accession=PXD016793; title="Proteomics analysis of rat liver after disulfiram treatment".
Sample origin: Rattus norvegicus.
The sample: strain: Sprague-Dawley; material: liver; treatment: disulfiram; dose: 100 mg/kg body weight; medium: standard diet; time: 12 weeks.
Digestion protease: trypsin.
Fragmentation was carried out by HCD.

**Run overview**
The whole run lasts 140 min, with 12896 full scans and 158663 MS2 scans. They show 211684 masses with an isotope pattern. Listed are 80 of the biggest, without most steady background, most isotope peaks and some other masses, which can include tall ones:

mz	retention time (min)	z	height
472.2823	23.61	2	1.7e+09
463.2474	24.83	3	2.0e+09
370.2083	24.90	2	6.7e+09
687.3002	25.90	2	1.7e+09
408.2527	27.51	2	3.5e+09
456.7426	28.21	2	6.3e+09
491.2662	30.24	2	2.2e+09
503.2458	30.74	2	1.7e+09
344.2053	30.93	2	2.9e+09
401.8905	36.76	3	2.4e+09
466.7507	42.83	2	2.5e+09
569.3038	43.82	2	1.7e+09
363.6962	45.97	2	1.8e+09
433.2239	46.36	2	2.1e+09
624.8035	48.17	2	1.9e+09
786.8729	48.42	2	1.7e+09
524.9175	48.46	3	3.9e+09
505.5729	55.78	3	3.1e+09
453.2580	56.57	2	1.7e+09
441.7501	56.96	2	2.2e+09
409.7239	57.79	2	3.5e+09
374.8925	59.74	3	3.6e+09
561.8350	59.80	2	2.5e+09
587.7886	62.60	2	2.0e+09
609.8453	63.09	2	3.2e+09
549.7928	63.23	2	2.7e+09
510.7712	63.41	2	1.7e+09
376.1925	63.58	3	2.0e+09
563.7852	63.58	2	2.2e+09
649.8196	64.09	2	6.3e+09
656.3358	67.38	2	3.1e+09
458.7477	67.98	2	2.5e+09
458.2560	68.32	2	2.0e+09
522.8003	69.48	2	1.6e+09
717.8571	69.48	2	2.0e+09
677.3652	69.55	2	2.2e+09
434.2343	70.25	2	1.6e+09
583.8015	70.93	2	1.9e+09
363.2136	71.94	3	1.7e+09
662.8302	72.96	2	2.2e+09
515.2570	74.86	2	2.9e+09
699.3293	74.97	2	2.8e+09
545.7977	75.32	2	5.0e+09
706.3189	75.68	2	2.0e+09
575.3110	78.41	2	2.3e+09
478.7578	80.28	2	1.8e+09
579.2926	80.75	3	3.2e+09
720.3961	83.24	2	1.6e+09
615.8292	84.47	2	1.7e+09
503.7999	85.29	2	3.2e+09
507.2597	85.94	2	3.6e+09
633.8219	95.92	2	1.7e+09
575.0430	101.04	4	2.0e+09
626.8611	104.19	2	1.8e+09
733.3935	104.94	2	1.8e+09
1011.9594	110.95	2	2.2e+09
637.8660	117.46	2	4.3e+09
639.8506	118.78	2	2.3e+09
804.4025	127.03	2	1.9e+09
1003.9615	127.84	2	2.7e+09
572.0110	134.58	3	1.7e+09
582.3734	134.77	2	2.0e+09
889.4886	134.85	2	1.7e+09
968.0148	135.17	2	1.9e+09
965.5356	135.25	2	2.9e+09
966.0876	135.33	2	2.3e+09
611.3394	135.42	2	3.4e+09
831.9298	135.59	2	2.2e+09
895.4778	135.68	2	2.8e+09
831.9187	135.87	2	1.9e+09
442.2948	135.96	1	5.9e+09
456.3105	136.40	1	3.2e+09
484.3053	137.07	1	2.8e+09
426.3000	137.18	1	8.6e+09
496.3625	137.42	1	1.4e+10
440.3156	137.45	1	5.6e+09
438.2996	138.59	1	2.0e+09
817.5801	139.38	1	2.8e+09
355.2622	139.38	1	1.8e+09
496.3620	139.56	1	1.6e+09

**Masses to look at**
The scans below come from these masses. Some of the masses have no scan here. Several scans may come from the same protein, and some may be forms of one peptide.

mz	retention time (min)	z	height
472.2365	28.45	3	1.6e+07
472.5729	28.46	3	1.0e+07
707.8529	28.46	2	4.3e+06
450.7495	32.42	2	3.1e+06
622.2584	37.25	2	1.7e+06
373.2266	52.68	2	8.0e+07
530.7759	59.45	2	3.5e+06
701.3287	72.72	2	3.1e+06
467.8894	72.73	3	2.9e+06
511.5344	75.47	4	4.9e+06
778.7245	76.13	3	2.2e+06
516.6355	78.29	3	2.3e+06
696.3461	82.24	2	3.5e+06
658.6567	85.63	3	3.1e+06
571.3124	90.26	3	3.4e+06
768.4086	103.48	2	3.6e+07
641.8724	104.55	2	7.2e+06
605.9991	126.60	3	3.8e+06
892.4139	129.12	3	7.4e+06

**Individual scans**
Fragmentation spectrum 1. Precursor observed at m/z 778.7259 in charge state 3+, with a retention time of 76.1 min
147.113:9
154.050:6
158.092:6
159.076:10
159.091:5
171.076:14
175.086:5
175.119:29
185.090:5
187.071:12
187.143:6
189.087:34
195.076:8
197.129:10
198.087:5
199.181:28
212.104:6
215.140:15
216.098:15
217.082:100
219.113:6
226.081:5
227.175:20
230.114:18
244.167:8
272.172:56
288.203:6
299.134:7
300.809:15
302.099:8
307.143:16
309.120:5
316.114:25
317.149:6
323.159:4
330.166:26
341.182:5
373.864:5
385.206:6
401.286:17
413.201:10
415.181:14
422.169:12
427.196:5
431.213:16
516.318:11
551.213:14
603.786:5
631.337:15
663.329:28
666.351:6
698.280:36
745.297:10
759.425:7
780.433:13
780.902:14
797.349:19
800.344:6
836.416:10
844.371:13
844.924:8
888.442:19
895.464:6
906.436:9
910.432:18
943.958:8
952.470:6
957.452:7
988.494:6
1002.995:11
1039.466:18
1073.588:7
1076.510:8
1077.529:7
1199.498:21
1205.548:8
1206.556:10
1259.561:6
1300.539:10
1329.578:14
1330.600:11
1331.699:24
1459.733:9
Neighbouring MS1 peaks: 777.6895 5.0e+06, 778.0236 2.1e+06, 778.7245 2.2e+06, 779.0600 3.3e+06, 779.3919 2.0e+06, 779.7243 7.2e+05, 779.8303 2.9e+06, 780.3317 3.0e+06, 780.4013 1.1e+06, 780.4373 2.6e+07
Proposed peptide: SELTQSQTQGSNSNLKDDLLR
How sure: 99%
Protein: Thyroid hormone receptor interactor 11 (Trip11, A0A8I5ZKA2)
What each peak is:
* 217.082 = b2
* 189.087 = a2
* 175.119 = y1
* 330.166 = b3
* 1331.699 = y12
* 888.442 = y16^2
* 401.286 = y3
* 431.213 = b4
* 631.337 = y5
* 780.902 = y14^2
* 1330.600 = b13-H2O
* 1002.995 = y18^2
* 516.318 = y4
* 413.201 = b4-H2O
* 836.416 = y15-NH3^2
* 1459.733 = y13
* 943.958 = y17-NH3^2
* 844.924 = y15^2
* 759.425 = y6
* 1073.588 = y9
* 288.203 = y2
* 666.351 = y12^2
* 158.092 = y1-NH3
* 952.470 = y17^2

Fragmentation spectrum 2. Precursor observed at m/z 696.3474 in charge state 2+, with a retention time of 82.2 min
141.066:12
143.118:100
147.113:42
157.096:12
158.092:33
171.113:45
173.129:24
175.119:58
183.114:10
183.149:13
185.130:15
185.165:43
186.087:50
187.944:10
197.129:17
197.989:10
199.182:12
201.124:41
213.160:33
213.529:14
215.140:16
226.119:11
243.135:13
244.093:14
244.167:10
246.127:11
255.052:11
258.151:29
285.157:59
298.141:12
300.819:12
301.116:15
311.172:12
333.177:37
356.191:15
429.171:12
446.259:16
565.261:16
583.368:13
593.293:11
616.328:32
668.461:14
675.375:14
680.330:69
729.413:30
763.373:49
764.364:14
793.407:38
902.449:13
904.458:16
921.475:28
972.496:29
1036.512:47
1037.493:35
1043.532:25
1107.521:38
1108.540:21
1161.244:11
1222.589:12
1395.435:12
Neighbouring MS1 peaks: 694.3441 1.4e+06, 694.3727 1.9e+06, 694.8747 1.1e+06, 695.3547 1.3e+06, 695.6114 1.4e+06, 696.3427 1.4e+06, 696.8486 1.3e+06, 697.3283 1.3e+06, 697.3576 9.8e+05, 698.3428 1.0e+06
Proposed peptide: GLNADQLSM(ox)LGEK
How sure: 99%
Protein: Signal transducer and activator of transcription 1 (Stat1, A0A0G2JX93)
What each peak is:
* 143.118 = a2
* 680.330 = y6
* 285.157 = b3
* 1036.512 = y9
* 171.113 = b2
* 147.113 = y1
* 793.407 = y7
* 1107.521 = y10
* 333.177 = y3
* 616.328 = y6-CH4SO
* 729.413 = y7-CH4SO
* 972.496 = y9-CH4SO
* 921.475 = y8
* 1043.532 = y10-CH4SO
* 446.259 = y4
* 904.458 = y8-NH3
* 356.191 = b4
* 301.116 = internal NAD
* 429.171 = internal NADQ
* 593.293 = y5

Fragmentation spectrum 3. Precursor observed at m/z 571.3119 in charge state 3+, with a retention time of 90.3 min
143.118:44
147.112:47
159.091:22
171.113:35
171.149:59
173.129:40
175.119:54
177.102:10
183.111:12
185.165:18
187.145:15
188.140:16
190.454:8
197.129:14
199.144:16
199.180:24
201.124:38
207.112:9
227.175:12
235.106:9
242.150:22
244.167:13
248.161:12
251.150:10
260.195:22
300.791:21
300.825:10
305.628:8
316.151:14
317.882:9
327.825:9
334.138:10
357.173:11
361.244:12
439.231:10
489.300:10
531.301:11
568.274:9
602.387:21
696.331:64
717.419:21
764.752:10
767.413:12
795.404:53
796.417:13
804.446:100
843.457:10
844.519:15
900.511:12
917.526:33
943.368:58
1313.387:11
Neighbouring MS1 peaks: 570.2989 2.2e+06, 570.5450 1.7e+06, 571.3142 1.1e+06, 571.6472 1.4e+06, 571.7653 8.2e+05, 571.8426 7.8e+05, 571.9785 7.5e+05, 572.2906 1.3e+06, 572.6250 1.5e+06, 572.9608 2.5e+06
Proposed peptide: LTHSEQVLSDLQLTK
How sure: 99%
Protein: Thyroid hormone receptor interactor 11 (Trip11, A0A8I5ZKA2)
What each peak is:
* 804.446 = y7
* 696.331 = b6
* 795.404 = b7
* 147.112 = y1
* 917.526 = y8
* 602.387 = y5
* 717.419 = y6
* 187.145 = a2
* 197.129 = b2-H2O
* 316.151 = internal LSD
* 248.161 = y2
* 900.511 = y8-NH3
* 361.244 = y3
* 489.300 = y4
* 439.231 = b4
* 568.274 = b5

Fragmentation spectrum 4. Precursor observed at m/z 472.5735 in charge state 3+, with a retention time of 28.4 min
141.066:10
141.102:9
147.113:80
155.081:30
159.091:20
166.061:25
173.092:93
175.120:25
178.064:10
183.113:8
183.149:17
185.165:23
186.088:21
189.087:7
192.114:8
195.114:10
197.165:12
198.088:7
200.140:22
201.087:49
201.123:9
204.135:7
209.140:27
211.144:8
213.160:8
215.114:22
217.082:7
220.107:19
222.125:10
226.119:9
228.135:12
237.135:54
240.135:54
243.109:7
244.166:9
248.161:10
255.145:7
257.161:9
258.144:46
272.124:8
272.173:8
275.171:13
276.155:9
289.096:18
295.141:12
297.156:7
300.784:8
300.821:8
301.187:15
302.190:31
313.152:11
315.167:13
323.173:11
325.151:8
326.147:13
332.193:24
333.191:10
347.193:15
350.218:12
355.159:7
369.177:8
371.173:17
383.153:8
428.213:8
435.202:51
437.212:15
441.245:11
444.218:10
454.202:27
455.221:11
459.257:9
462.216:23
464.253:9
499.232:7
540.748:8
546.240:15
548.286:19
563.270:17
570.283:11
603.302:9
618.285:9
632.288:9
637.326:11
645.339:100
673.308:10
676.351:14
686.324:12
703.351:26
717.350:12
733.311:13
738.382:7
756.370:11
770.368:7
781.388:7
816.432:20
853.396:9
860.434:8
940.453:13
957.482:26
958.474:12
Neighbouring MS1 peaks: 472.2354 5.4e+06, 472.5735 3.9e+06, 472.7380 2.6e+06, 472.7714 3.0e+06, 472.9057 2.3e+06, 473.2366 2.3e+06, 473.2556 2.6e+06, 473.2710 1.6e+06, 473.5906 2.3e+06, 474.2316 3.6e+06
Proposed peptide: AEEKPSQPIC(cam)QK selected as M+1
How sure: 99%
Protein: Transducin beta-like protein 2 (Tbl2, A6J0E6)
What each peak is:
* 645.339 = y5
* 173.092 = a2
* 147.113 = y1
* 435.202 = y3
* 201.087 = b2
* 258.144 = y2-NH3
* 957.482 = y8
* 548.286 = y4
* 371.173 = internal PIC(cam)
* 940.453 = y8-NH3
* 275.171 = y2
* 295.141 = internal PSQ-H2O
* 441.245 = internal KPSQ
* 323.173 = y5^2
* 313.152 = internal PSQ
* 756.370 = y6-NH3
* 257.161 = y2-H2O
* 860.434 = y7
* 770.368 = b7
* 499.232 = internal QPIC(cam)

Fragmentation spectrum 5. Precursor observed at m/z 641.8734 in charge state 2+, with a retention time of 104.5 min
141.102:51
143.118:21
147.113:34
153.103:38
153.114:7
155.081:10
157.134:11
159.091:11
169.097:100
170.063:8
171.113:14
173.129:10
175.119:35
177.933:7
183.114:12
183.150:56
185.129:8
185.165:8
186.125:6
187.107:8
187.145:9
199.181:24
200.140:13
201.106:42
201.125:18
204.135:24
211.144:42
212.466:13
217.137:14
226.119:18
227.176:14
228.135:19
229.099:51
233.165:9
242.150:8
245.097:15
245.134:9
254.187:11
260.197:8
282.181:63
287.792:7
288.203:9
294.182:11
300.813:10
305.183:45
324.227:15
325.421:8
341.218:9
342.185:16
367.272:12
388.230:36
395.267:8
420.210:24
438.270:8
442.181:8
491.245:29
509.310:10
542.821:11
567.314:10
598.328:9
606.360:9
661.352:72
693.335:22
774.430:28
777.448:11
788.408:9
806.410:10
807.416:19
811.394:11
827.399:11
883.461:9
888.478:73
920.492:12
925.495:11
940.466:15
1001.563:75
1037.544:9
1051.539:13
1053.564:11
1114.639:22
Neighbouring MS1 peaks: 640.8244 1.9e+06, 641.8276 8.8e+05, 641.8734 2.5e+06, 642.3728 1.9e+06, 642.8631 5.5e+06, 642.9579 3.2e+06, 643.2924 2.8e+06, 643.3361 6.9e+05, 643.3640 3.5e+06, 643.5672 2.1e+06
Proposed peptide: APIINIGIADTGK
How sure: 99%
Protein: Transducin beta-like protein 2 (Tbl2, A6J0E6)
What each peak is:
* 169.097 = b2
* 1001.563 = y10
* 888.478 = y9
* 661.352 = y7
* 282.181 = b3
* 183.150 = internal PI-CO
* 141.102 = a2
* 305.183 = y3
* 211.144 = internal PI
* 147.113 = y1
* 491.245 = y5
* 774.430 = y8
* 204.135 = y2
* 199.181 = internal II-CO
* 420.210 = y4
* 1114.639 = y11
* 143.118 = internal IG-CO
* 228.135 = internal IN
* 324.227 = internal PII
* 227.176 = internal II
* 171.113 = internal IG
* 200.140 = internal IN-CO
* 367.272 = a4
* 254.187 = a3
* 157.134 = internal IA-CO
* 509.310 = b5
* 606.360 = y12^2
* 341.218 = internal IIN
* 438.270 = internal PIIN
* 187.107 = y2-NH3
* 395.267 = b4
* 242.150 = internal GIA
* 185.129 = internal IA
* 186.125 = y2-H2O

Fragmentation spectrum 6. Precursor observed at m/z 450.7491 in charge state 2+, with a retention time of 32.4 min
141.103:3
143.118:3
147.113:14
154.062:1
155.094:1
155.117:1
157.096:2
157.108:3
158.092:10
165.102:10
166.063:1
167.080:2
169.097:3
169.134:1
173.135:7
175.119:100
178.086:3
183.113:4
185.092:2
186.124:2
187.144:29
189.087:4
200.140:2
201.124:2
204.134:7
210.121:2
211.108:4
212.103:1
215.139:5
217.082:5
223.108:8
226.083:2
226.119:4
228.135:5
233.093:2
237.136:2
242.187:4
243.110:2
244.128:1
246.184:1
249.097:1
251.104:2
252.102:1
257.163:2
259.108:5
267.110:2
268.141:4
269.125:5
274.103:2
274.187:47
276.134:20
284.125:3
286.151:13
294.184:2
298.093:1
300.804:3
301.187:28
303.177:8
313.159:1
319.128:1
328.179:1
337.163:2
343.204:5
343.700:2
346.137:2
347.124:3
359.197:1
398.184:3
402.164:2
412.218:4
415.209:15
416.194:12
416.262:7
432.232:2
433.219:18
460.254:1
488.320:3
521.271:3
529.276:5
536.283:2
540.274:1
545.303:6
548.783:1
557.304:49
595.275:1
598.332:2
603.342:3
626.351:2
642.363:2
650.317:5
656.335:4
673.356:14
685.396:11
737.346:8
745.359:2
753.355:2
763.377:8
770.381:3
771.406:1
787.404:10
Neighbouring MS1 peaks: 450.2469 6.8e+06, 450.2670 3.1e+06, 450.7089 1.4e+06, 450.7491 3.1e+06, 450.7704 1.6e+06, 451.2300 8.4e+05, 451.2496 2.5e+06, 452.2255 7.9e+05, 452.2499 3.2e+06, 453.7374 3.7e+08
Proposed peptide: LNQELQR
How sure: 95%
Protein: Thyroid hormone receptor interactor 11 (Trip11, A0A8I5ZKA2)
What each peak is:
* 175.119 = y1
* 673.356 = y5
* 286.151 = y2-NH3
* 158.092 = y1-NH3
* 787.404 = y6
* 303.177 = y2
* 416.262 = y3
* 545.303 = y4
* 228.135 = b2
* 211.108 = b2-NH3
* 656.335 = y5-NH3
* 770.381 = y6-NH3
* 157.108 = y1-H2O
* 210.121 = b2-H2O
* 200.140 = a2
* 328.179 = y5-H2O^2

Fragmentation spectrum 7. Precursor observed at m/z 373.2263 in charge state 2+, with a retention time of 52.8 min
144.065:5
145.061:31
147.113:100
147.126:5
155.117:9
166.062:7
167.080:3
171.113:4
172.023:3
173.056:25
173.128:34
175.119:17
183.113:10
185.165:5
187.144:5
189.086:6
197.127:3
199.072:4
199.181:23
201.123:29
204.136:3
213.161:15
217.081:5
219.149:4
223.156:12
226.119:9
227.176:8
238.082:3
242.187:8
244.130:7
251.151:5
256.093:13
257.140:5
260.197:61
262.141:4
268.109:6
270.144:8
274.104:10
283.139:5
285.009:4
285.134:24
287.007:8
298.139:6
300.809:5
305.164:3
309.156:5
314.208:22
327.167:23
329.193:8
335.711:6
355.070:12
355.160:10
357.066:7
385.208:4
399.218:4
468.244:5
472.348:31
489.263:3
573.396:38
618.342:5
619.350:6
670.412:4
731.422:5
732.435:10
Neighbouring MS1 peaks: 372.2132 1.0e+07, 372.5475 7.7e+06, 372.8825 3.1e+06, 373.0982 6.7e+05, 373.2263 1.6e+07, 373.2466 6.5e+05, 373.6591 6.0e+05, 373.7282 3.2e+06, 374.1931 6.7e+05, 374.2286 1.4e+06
Proposed peptide: unknown

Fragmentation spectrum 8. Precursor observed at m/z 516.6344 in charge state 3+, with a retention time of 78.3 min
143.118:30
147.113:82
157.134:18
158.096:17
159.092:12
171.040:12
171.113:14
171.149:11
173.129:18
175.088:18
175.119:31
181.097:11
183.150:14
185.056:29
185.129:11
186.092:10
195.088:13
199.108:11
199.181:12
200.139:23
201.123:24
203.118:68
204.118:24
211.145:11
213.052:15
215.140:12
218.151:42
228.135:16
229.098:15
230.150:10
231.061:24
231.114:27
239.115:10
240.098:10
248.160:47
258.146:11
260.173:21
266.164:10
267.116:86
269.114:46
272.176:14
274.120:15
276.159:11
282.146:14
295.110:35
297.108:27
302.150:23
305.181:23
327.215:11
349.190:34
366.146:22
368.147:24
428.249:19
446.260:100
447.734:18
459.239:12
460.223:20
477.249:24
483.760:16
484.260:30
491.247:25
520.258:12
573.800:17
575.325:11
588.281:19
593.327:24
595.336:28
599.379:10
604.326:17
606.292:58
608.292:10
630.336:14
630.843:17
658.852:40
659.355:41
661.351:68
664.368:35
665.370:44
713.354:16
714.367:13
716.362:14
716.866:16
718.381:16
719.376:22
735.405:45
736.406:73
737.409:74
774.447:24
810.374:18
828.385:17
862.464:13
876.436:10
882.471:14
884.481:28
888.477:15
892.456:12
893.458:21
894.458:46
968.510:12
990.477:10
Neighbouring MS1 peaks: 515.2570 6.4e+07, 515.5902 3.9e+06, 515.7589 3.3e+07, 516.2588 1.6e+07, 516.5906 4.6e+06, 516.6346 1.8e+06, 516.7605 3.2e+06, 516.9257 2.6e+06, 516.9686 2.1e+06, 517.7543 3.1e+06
Relative to scan 5, the neutral mass is about 265.15 Da heavier. Shared peaks include that scan's y1, y3, y5, y7 and y9.
Proposed peptide: HKAPIINIGIADTGK
How sure: 90%
Protein: Transducin beta-like protein 2 (Tbl2, A6J0E6)
What each peak is:
* 147.113 = y1
* 661.351 = y7
* 664.368 = b13-NH3^2
* 491.247 = y5
* 774.447 = p^2
* 305.181 = y3
* 428.249 = y13^3
* 604.326 = y6
* 888.477 = y9
* 266.164 = b2
Further peaks fit a co-eluting peptide: M(ox)FAAFPTTK (2+), giving y2 248.160, b2 295.110, b3 366.146, y4 446.260, y5 593.327, y7 735.405, y8 882.471

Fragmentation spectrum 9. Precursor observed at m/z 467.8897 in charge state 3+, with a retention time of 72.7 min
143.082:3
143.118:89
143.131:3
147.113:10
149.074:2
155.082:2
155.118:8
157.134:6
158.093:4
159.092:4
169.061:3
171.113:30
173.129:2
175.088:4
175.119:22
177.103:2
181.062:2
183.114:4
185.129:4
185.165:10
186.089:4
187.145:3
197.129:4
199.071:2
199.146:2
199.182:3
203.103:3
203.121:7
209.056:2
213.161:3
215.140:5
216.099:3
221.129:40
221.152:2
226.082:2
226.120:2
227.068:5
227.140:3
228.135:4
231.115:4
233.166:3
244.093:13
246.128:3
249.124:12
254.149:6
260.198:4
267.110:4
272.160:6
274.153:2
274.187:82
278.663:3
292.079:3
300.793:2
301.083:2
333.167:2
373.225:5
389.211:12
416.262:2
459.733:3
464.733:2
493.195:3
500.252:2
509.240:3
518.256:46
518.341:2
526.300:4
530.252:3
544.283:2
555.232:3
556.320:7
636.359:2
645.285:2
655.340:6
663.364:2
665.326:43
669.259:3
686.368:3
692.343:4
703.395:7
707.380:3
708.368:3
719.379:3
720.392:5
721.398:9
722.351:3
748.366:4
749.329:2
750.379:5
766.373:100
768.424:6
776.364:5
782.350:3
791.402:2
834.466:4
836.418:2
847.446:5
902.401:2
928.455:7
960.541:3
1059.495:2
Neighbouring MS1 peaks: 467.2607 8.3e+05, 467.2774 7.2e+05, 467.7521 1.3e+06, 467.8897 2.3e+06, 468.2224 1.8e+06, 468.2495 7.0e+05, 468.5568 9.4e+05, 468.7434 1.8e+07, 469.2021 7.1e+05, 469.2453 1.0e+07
Proposed peptide: DQVMC(cam)IEHEIK
How sure: 90%
Protein: Signal transducer and activator of transcription 1 (Stat1, A0A0G2JX93)
What each peak is:
* 244.093 = b2
* 147.113 = y1
* 928.455 = y7
* 655.340 = y5
* 768.424 = y6
* 227.068 = b2-NH3
* 526.300 = y4
* 260.198 = y2
* 530.252 = y8^2
* 216.099 = a2
* 464.733 = y7^2
* 226.082 = b2-H2O
* 1059.495 = y8
Further peaks fit a co-eluting peptide: GITFEDVR (2+), giving b2 171.113, y1 175.119, b3 272.160, y2 274.187, y3 389.211, y4 518.256, y5 665.326, y6 766.373

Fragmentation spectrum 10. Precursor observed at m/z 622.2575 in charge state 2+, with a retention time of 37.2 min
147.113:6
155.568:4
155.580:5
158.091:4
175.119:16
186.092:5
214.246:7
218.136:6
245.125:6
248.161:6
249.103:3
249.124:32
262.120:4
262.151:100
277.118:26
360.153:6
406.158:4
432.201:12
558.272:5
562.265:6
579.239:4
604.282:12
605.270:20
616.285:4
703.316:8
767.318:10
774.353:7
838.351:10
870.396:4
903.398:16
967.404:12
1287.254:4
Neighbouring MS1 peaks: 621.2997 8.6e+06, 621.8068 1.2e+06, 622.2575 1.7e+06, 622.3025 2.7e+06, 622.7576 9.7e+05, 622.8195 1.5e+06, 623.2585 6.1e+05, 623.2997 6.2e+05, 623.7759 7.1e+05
Proposed peptide: FEEASTM(ox)PC(cam)R
How sure: 99%
Protein: Transducin beta-like protein 2 (Tbl2, A6J0E6)
What each peak is:
* 249.124 = a2
* 277.118 = b2
* 175.119 = y1
* 903.398 = y8-CH4SO
* 432.201 = y3
* 967.404 = y8
* 767.318 = y6
* 838.351 = y7
* 703.316 = y6-CH4SO
* 774.353 = y7-CH4SO
* 579.239 = y4
* 406.158 = b3
* 616.285 = y5-CH4SO
* 158.091 = y1-NH3

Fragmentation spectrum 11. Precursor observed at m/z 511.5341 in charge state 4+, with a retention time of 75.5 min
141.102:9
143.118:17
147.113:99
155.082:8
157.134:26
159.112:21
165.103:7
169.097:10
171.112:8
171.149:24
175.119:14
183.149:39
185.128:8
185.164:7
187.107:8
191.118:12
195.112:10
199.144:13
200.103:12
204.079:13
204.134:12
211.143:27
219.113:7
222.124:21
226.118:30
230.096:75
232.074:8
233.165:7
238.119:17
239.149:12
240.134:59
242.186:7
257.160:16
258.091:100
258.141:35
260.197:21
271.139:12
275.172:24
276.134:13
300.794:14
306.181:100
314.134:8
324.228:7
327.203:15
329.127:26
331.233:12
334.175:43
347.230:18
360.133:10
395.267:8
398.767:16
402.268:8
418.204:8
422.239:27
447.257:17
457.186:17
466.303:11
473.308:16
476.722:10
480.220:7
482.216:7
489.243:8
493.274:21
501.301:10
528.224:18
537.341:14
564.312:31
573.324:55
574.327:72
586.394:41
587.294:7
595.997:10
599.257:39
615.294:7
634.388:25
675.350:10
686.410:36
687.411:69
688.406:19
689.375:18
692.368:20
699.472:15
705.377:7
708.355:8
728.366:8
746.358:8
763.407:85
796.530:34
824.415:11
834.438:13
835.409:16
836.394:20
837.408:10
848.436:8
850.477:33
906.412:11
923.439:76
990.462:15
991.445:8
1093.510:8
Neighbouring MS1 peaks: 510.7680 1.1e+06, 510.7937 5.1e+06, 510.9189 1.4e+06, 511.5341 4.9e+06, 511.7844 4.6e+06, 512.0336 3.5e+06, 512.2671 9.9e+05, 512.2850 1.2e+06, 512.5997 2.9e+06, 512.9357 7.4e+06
Proposed peptide: EKPQQHNFTHPLLAAALK
How sure: 99%
Protein: Transducin beta-like protein 2 (Tbl2, A6J0E6)
What each peak is:
* 147.113 = y1
* 240.134 = b2-H2O
* 586.394 = y6
* 258.141 = b2
* 796.530 = y8
* 260.197 = y2
* 398.767 = y8^2
* 473.308 = y5
* 699.472 = y7
* 327.203 = a3
* 331.233 = y3
* 169.097 = b3-H2O^2
* 595.997 = y16^3
* 848.436 = b15-NH3^2
* 402.268 = y4
* 1093.510 = b9-NH3
* 242.186 = y2-H2O
* 615.294 = b10-H2O^2

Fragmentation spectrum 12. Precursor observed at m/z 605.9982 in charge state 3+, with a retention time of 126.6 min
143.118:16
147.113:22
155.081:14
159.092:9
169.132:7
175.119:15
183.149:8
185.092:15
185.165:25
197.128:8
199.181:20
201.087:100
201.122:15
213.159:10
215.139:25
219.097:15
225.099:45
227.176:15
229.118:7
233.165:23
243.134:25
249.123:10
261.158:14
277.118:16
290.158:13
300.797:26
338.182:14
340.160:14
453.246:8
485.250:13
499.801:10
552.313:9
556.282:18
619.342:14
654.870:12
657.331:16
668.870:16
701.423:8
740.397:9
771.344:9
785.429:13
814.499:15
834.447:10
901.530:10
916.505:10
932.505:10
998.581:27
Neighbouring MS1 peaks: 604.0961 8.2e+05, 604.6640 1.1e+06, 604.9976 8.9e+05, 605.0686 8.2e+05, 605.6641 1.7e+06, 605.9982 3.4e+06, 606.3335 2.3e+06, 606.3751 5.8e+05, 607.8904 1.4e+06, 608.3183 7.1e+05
Proposed peptide: HSLFATKPGGGALVFLEA selected as M+1
How sure: 99%
Protein: N-acetylgalactosamine kinase (Galk2, Q5XIG6)
What each peak is:
* 201.087 = y2-H2O
* 225.099 = b2
* 556.282 = b5
* 657.331 = b6
* 668.870 = b14^2
* 219.097 = y2
* 619.342 = b13^2
* 338.182 = b3
* 340.160 = internal PGGGA
* 485.250 = b4
* 785.429 = b7
* 453.246 = internal PGGGAL

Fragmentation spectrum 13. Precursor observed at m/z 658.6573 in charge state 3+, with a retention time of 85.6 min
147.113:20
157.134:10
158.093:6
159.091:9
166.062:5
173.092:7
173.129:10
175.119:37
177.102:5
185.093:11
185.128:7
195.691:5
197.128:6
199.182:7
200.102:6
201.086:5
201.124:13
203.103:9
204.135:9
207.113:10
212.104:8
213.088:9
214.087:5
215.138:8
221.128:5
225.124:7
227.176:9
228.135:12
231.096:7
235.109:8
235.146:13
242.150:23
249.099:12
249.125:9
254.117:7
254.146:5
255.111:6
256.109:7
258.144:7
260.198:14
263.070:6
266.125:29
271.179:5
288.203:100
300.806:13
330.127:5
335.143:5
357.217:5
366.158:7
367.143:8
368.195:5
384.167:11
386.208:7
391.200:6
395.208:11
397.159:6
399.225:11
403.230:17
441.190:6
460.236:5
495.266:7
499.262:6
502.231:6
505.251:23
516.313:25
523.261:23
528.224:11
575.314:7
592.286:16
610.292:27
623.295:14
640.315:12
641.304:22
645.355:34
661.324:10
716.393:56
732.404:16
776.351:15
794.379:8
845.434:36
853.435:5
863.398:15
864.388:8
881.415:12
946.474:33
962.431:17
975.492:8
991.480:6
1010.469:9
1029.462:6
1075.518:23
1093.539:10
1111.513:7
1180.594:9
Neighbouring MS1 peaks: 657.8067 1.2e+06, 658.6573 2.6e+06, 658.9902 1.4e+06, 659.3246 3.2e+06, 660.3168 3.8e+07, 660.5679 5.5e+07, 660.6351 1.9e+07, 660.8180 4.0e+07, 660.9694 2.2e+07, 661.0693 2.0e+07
Proposed peptide: GSIHSQPSSFTEAEIDIR
How sure: 98%
Protein: Protein MON2 homolog (Mon2, D3ZCG3)
What each peak is:
* 288.203 = y2
* 716.393 = y6
* 175.119 = y1
* 845.434 = y7
* 645.355 = y5
* 946.474 = y8
* 610.292 = b6
* 516.313 = y4
* 403.230 = y3
* 592.286 = b6-H2O
* 863.398 = b9-H2O
* 201.124 = internal SI
* 881.415 = b9
* 395.208 = b4
* 185.093 = internal PS
* 207.113 = internal SF-CO
* 1093.539 = y9
* 173.129 = internal SI-CO
* 1180.594 = y10
* 249.125 = internal FT
* 1010.469 = b10-H2O
* 213.088 = internal TE-H2O
* 203.103 = internal TE-CO
* 794.379 = b8
* 864.388 = b9-NH3
* 235.109 = internal SF
* 258.144 = b3
* 173.092 = internal EA-CO
* 386.208 = y3-NH3
* 231.096 = internal TE
* 1111.513 = b11-H2O
* 158.093 = y1-NH3
* 271.179 = y2-NH3
* 201.086 = internal EA
* 221.128 = internal FT-CO
* 330.127 = internal EAE
Further peaks fit a co-eluting peptide: LQIWDTAGQER (2+), giving b2 242.150, y6 661.324, y7 776.351, y8 962.431, y9 1075.518

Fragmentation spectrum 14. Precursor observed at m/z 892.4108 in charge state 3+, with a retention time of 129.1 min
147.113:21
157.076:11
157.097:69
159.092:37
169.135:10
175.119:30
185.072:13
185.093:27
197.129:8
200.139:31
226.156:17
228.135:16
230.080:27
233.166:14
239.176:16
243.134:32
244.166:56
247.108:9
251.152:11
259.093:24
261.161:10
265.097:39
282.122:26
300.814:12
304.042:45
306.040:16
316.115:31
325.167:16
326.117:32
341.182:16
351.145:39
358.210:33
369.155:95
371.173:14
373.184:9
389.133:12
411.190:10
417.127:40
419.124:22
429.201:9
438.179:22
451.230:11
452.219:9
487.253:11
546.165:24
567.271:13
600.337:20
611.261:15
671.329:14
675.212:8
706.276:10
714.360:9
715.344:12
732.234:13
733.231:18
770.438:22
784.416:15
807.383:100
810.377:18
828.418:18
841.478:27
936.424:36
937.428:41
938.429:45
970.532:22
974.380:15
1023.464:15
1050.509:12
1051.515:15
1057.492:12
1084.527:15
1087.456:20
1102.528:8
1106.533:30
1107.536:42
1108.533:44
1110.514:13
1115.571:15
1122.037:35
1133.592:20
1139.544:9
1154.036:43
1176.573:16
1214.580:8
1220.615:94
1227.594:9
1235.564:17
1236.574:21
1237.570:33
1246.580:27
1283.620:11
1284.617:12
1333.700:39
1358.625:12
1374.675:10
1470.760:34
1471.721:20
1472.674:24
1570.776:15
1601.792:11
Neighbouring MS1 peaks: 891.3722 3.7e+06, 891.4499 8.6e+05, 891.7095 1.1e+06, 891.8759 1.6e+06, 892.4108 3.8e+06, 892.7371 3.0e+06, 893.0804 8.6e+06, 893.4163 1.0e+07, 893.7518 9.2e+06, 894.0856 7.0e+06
Proposed peptide: NLQDN(deam)FQEDPVQMSMIIHNC(cam)LK
How sure: 35%
Other contenders: NLQ(deam)DNFQEDPVQMSMIIHNC(cam)LK (20%); NLQDNFQEDPVQMSMIIHNC(cam)LK selected as M+1 (10%); NLQDNFQ(deam)EDPVQMSMIIHNC(cam)LK (10%)
The 1 Da shift has two readings: isotope or deamidation.
Protein: Signal transducer and activator of transcription 1 (Stat1, A0A0G2JX93), if the peptide is right
What each peak is (first sequence):
* 200.139 = a2
* 147.113 = y1
* 228.135 = b2
* 1570.776 = y13
* 784.416 = y6
* 1115.571 = y9
* 671.329 = y5
* 1374.675 = y11

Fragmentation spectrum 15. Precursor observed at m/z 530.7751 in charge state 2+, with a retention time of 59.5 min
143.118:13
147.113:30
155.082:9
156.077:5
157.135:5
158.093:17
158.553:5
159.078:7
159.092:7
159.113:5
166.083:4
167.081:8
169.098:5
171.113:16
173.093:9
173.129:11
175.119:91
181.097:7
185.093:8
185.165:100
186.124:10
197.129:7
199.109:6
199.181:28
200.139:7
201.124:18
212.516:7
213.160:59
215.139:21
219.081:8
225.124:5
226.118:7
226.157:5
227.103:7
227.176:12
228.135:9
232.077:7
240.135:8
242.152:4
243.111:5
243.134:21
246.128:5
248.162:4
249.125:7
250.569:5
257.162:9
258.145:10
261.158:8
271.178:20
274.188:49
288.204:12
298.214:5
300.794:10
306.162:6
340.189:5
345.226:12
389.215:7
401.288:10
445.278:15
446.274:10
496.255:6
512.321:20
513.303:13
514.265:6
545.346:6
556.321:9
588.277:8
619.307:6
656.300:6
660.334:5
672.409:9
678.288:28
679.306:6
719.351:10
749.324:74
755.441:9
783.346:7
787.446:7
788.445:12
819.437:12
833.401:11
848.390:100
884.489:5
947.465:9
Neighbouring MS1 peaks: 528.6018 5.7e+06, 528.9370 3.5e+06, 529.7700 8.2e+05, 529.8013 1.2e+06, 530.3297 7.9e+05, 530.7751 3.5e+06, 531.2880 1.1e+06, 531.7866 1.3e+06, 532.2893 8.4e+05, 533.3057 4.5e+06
Proposed peptide: LVVAC(cam)EDVR
How sure: 99%
Protein: Thyroid hormone receptor interactor 11 (Trip11, A0A8I5ZKA2)
What each peak is:
* 848.390 = y7
* 185.165 = a2
* 175.119 = y1
* 749.324 = y6
* 213.160 = b2
* 274.188 = y2
* 678.288 = y5
* 158.093 = y1-NH3
* 171.113 = internal VA
* 143.118 = internal VA-CO
* 947.465 = y8
* 257.162 = y2-NH3
* 232.077 = internal AC(cam)
* 389.215 = y3

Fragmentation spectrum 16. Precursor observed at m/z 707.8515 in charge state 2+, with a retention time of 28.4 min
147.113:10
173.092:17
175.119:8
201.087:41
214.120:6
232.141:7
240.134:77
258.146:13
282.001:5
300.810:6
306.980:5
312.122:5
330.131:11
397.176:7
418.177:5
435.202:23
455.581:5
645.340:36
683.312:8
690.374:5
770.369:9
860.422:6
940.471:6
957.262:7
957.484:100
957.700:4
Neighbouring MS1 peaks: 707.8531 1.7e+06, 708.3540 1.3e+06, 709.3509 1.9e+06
Proposed peptide: AEEKPSQPIC(cam)QK
How sure: 99%
Protein: Transducin beta-like protein 2 (Tbl2, A6J0E6)
What each peak is:
* 957.484 = y8
* 201.087 = b2
* 645.340 = y5
* 435.202 = y3
* 173.092 = a2
* 258.146 = y2-NH3
* 330.131 = b3
* 147.113 = y1
* 770.369 = b7
* 860.422 = y7
* 418.177 = y3-NH3
* 312.122 = b3-H2O

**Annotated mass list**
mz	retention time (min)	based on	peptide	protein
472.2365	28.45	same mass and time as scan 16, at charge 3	AEEKPSQPIC(cam)QK	Tbl2
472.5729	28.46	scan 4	AEEKPSQPIC(cam)QK selected as M+1	Tbl2
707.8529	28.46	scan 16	AEEKPSQPIC(cam)QK	Tbl2
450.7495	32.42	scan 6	LNQELQR	Trip11
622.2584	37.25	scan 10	FEEASTM(ox)PC(cam)R	Tbl2
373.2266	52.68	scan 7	unlabelled	-
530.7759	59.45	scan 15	LVVAC(cam)EDVR	Trip11
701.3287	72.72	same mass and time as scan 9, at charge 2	DQVMC(cam)IEHEIK	Stat1
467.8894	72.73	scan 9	DQVMC(cam)IEHEIK	Stat1
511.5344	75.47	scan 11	EKPQQHNFTHPLLAAALK	Tbl2
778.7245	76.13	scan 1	SELTQSQTQGSNSNLKDDLLR	Trip11
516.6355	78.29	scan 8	HKAPIINIGIADTGK	Tbl2
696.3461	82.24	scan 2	GLNADQLSM(ox)LGEK	Stat1
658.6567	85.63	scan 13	GSIHSQPSSFTEAEIDIR	Mon2
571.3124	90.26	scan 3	LTHSEQVLSDLQLTK	Trip11
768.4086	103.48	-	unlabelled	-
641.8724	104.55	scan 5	APIINIGIADTGK	Tbl2
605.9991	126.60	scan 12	HSLFATKPGGGALVFLEA selected as M+1	Galk2
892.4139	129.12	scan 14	NLQDN(deam)FQEDPVQMSMIIHNC(cam)LK (only a guess)	Stat1, if the peptide is right

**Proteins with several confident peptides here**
- Scans 1, 3, 6 and 15: 4 peptides of Thyroid hormone receptor interactor 11 (Trip11, A0A8I5ZKA2). These scans cover residues 527-541, 588-608, 645-653 and 1537-1543 of its 1914 residues.
- Scans 2 and 9: 2 peptides of Signal transducer and activator of transcription 1 (Stat1, A0A0G2JX93). These scans cover residues 595-605 and 911-923 of its 1205 residues. Scan 14 may belong here too.
- Scans 4, 5, 8, 10, 11 and 16: 5 peptides of Transducin beta-like protein 2 (Tbl2, A6J0E6). These scans cover residues 34-45, 66-83, 183-197 and 322-331 of its 442 residues.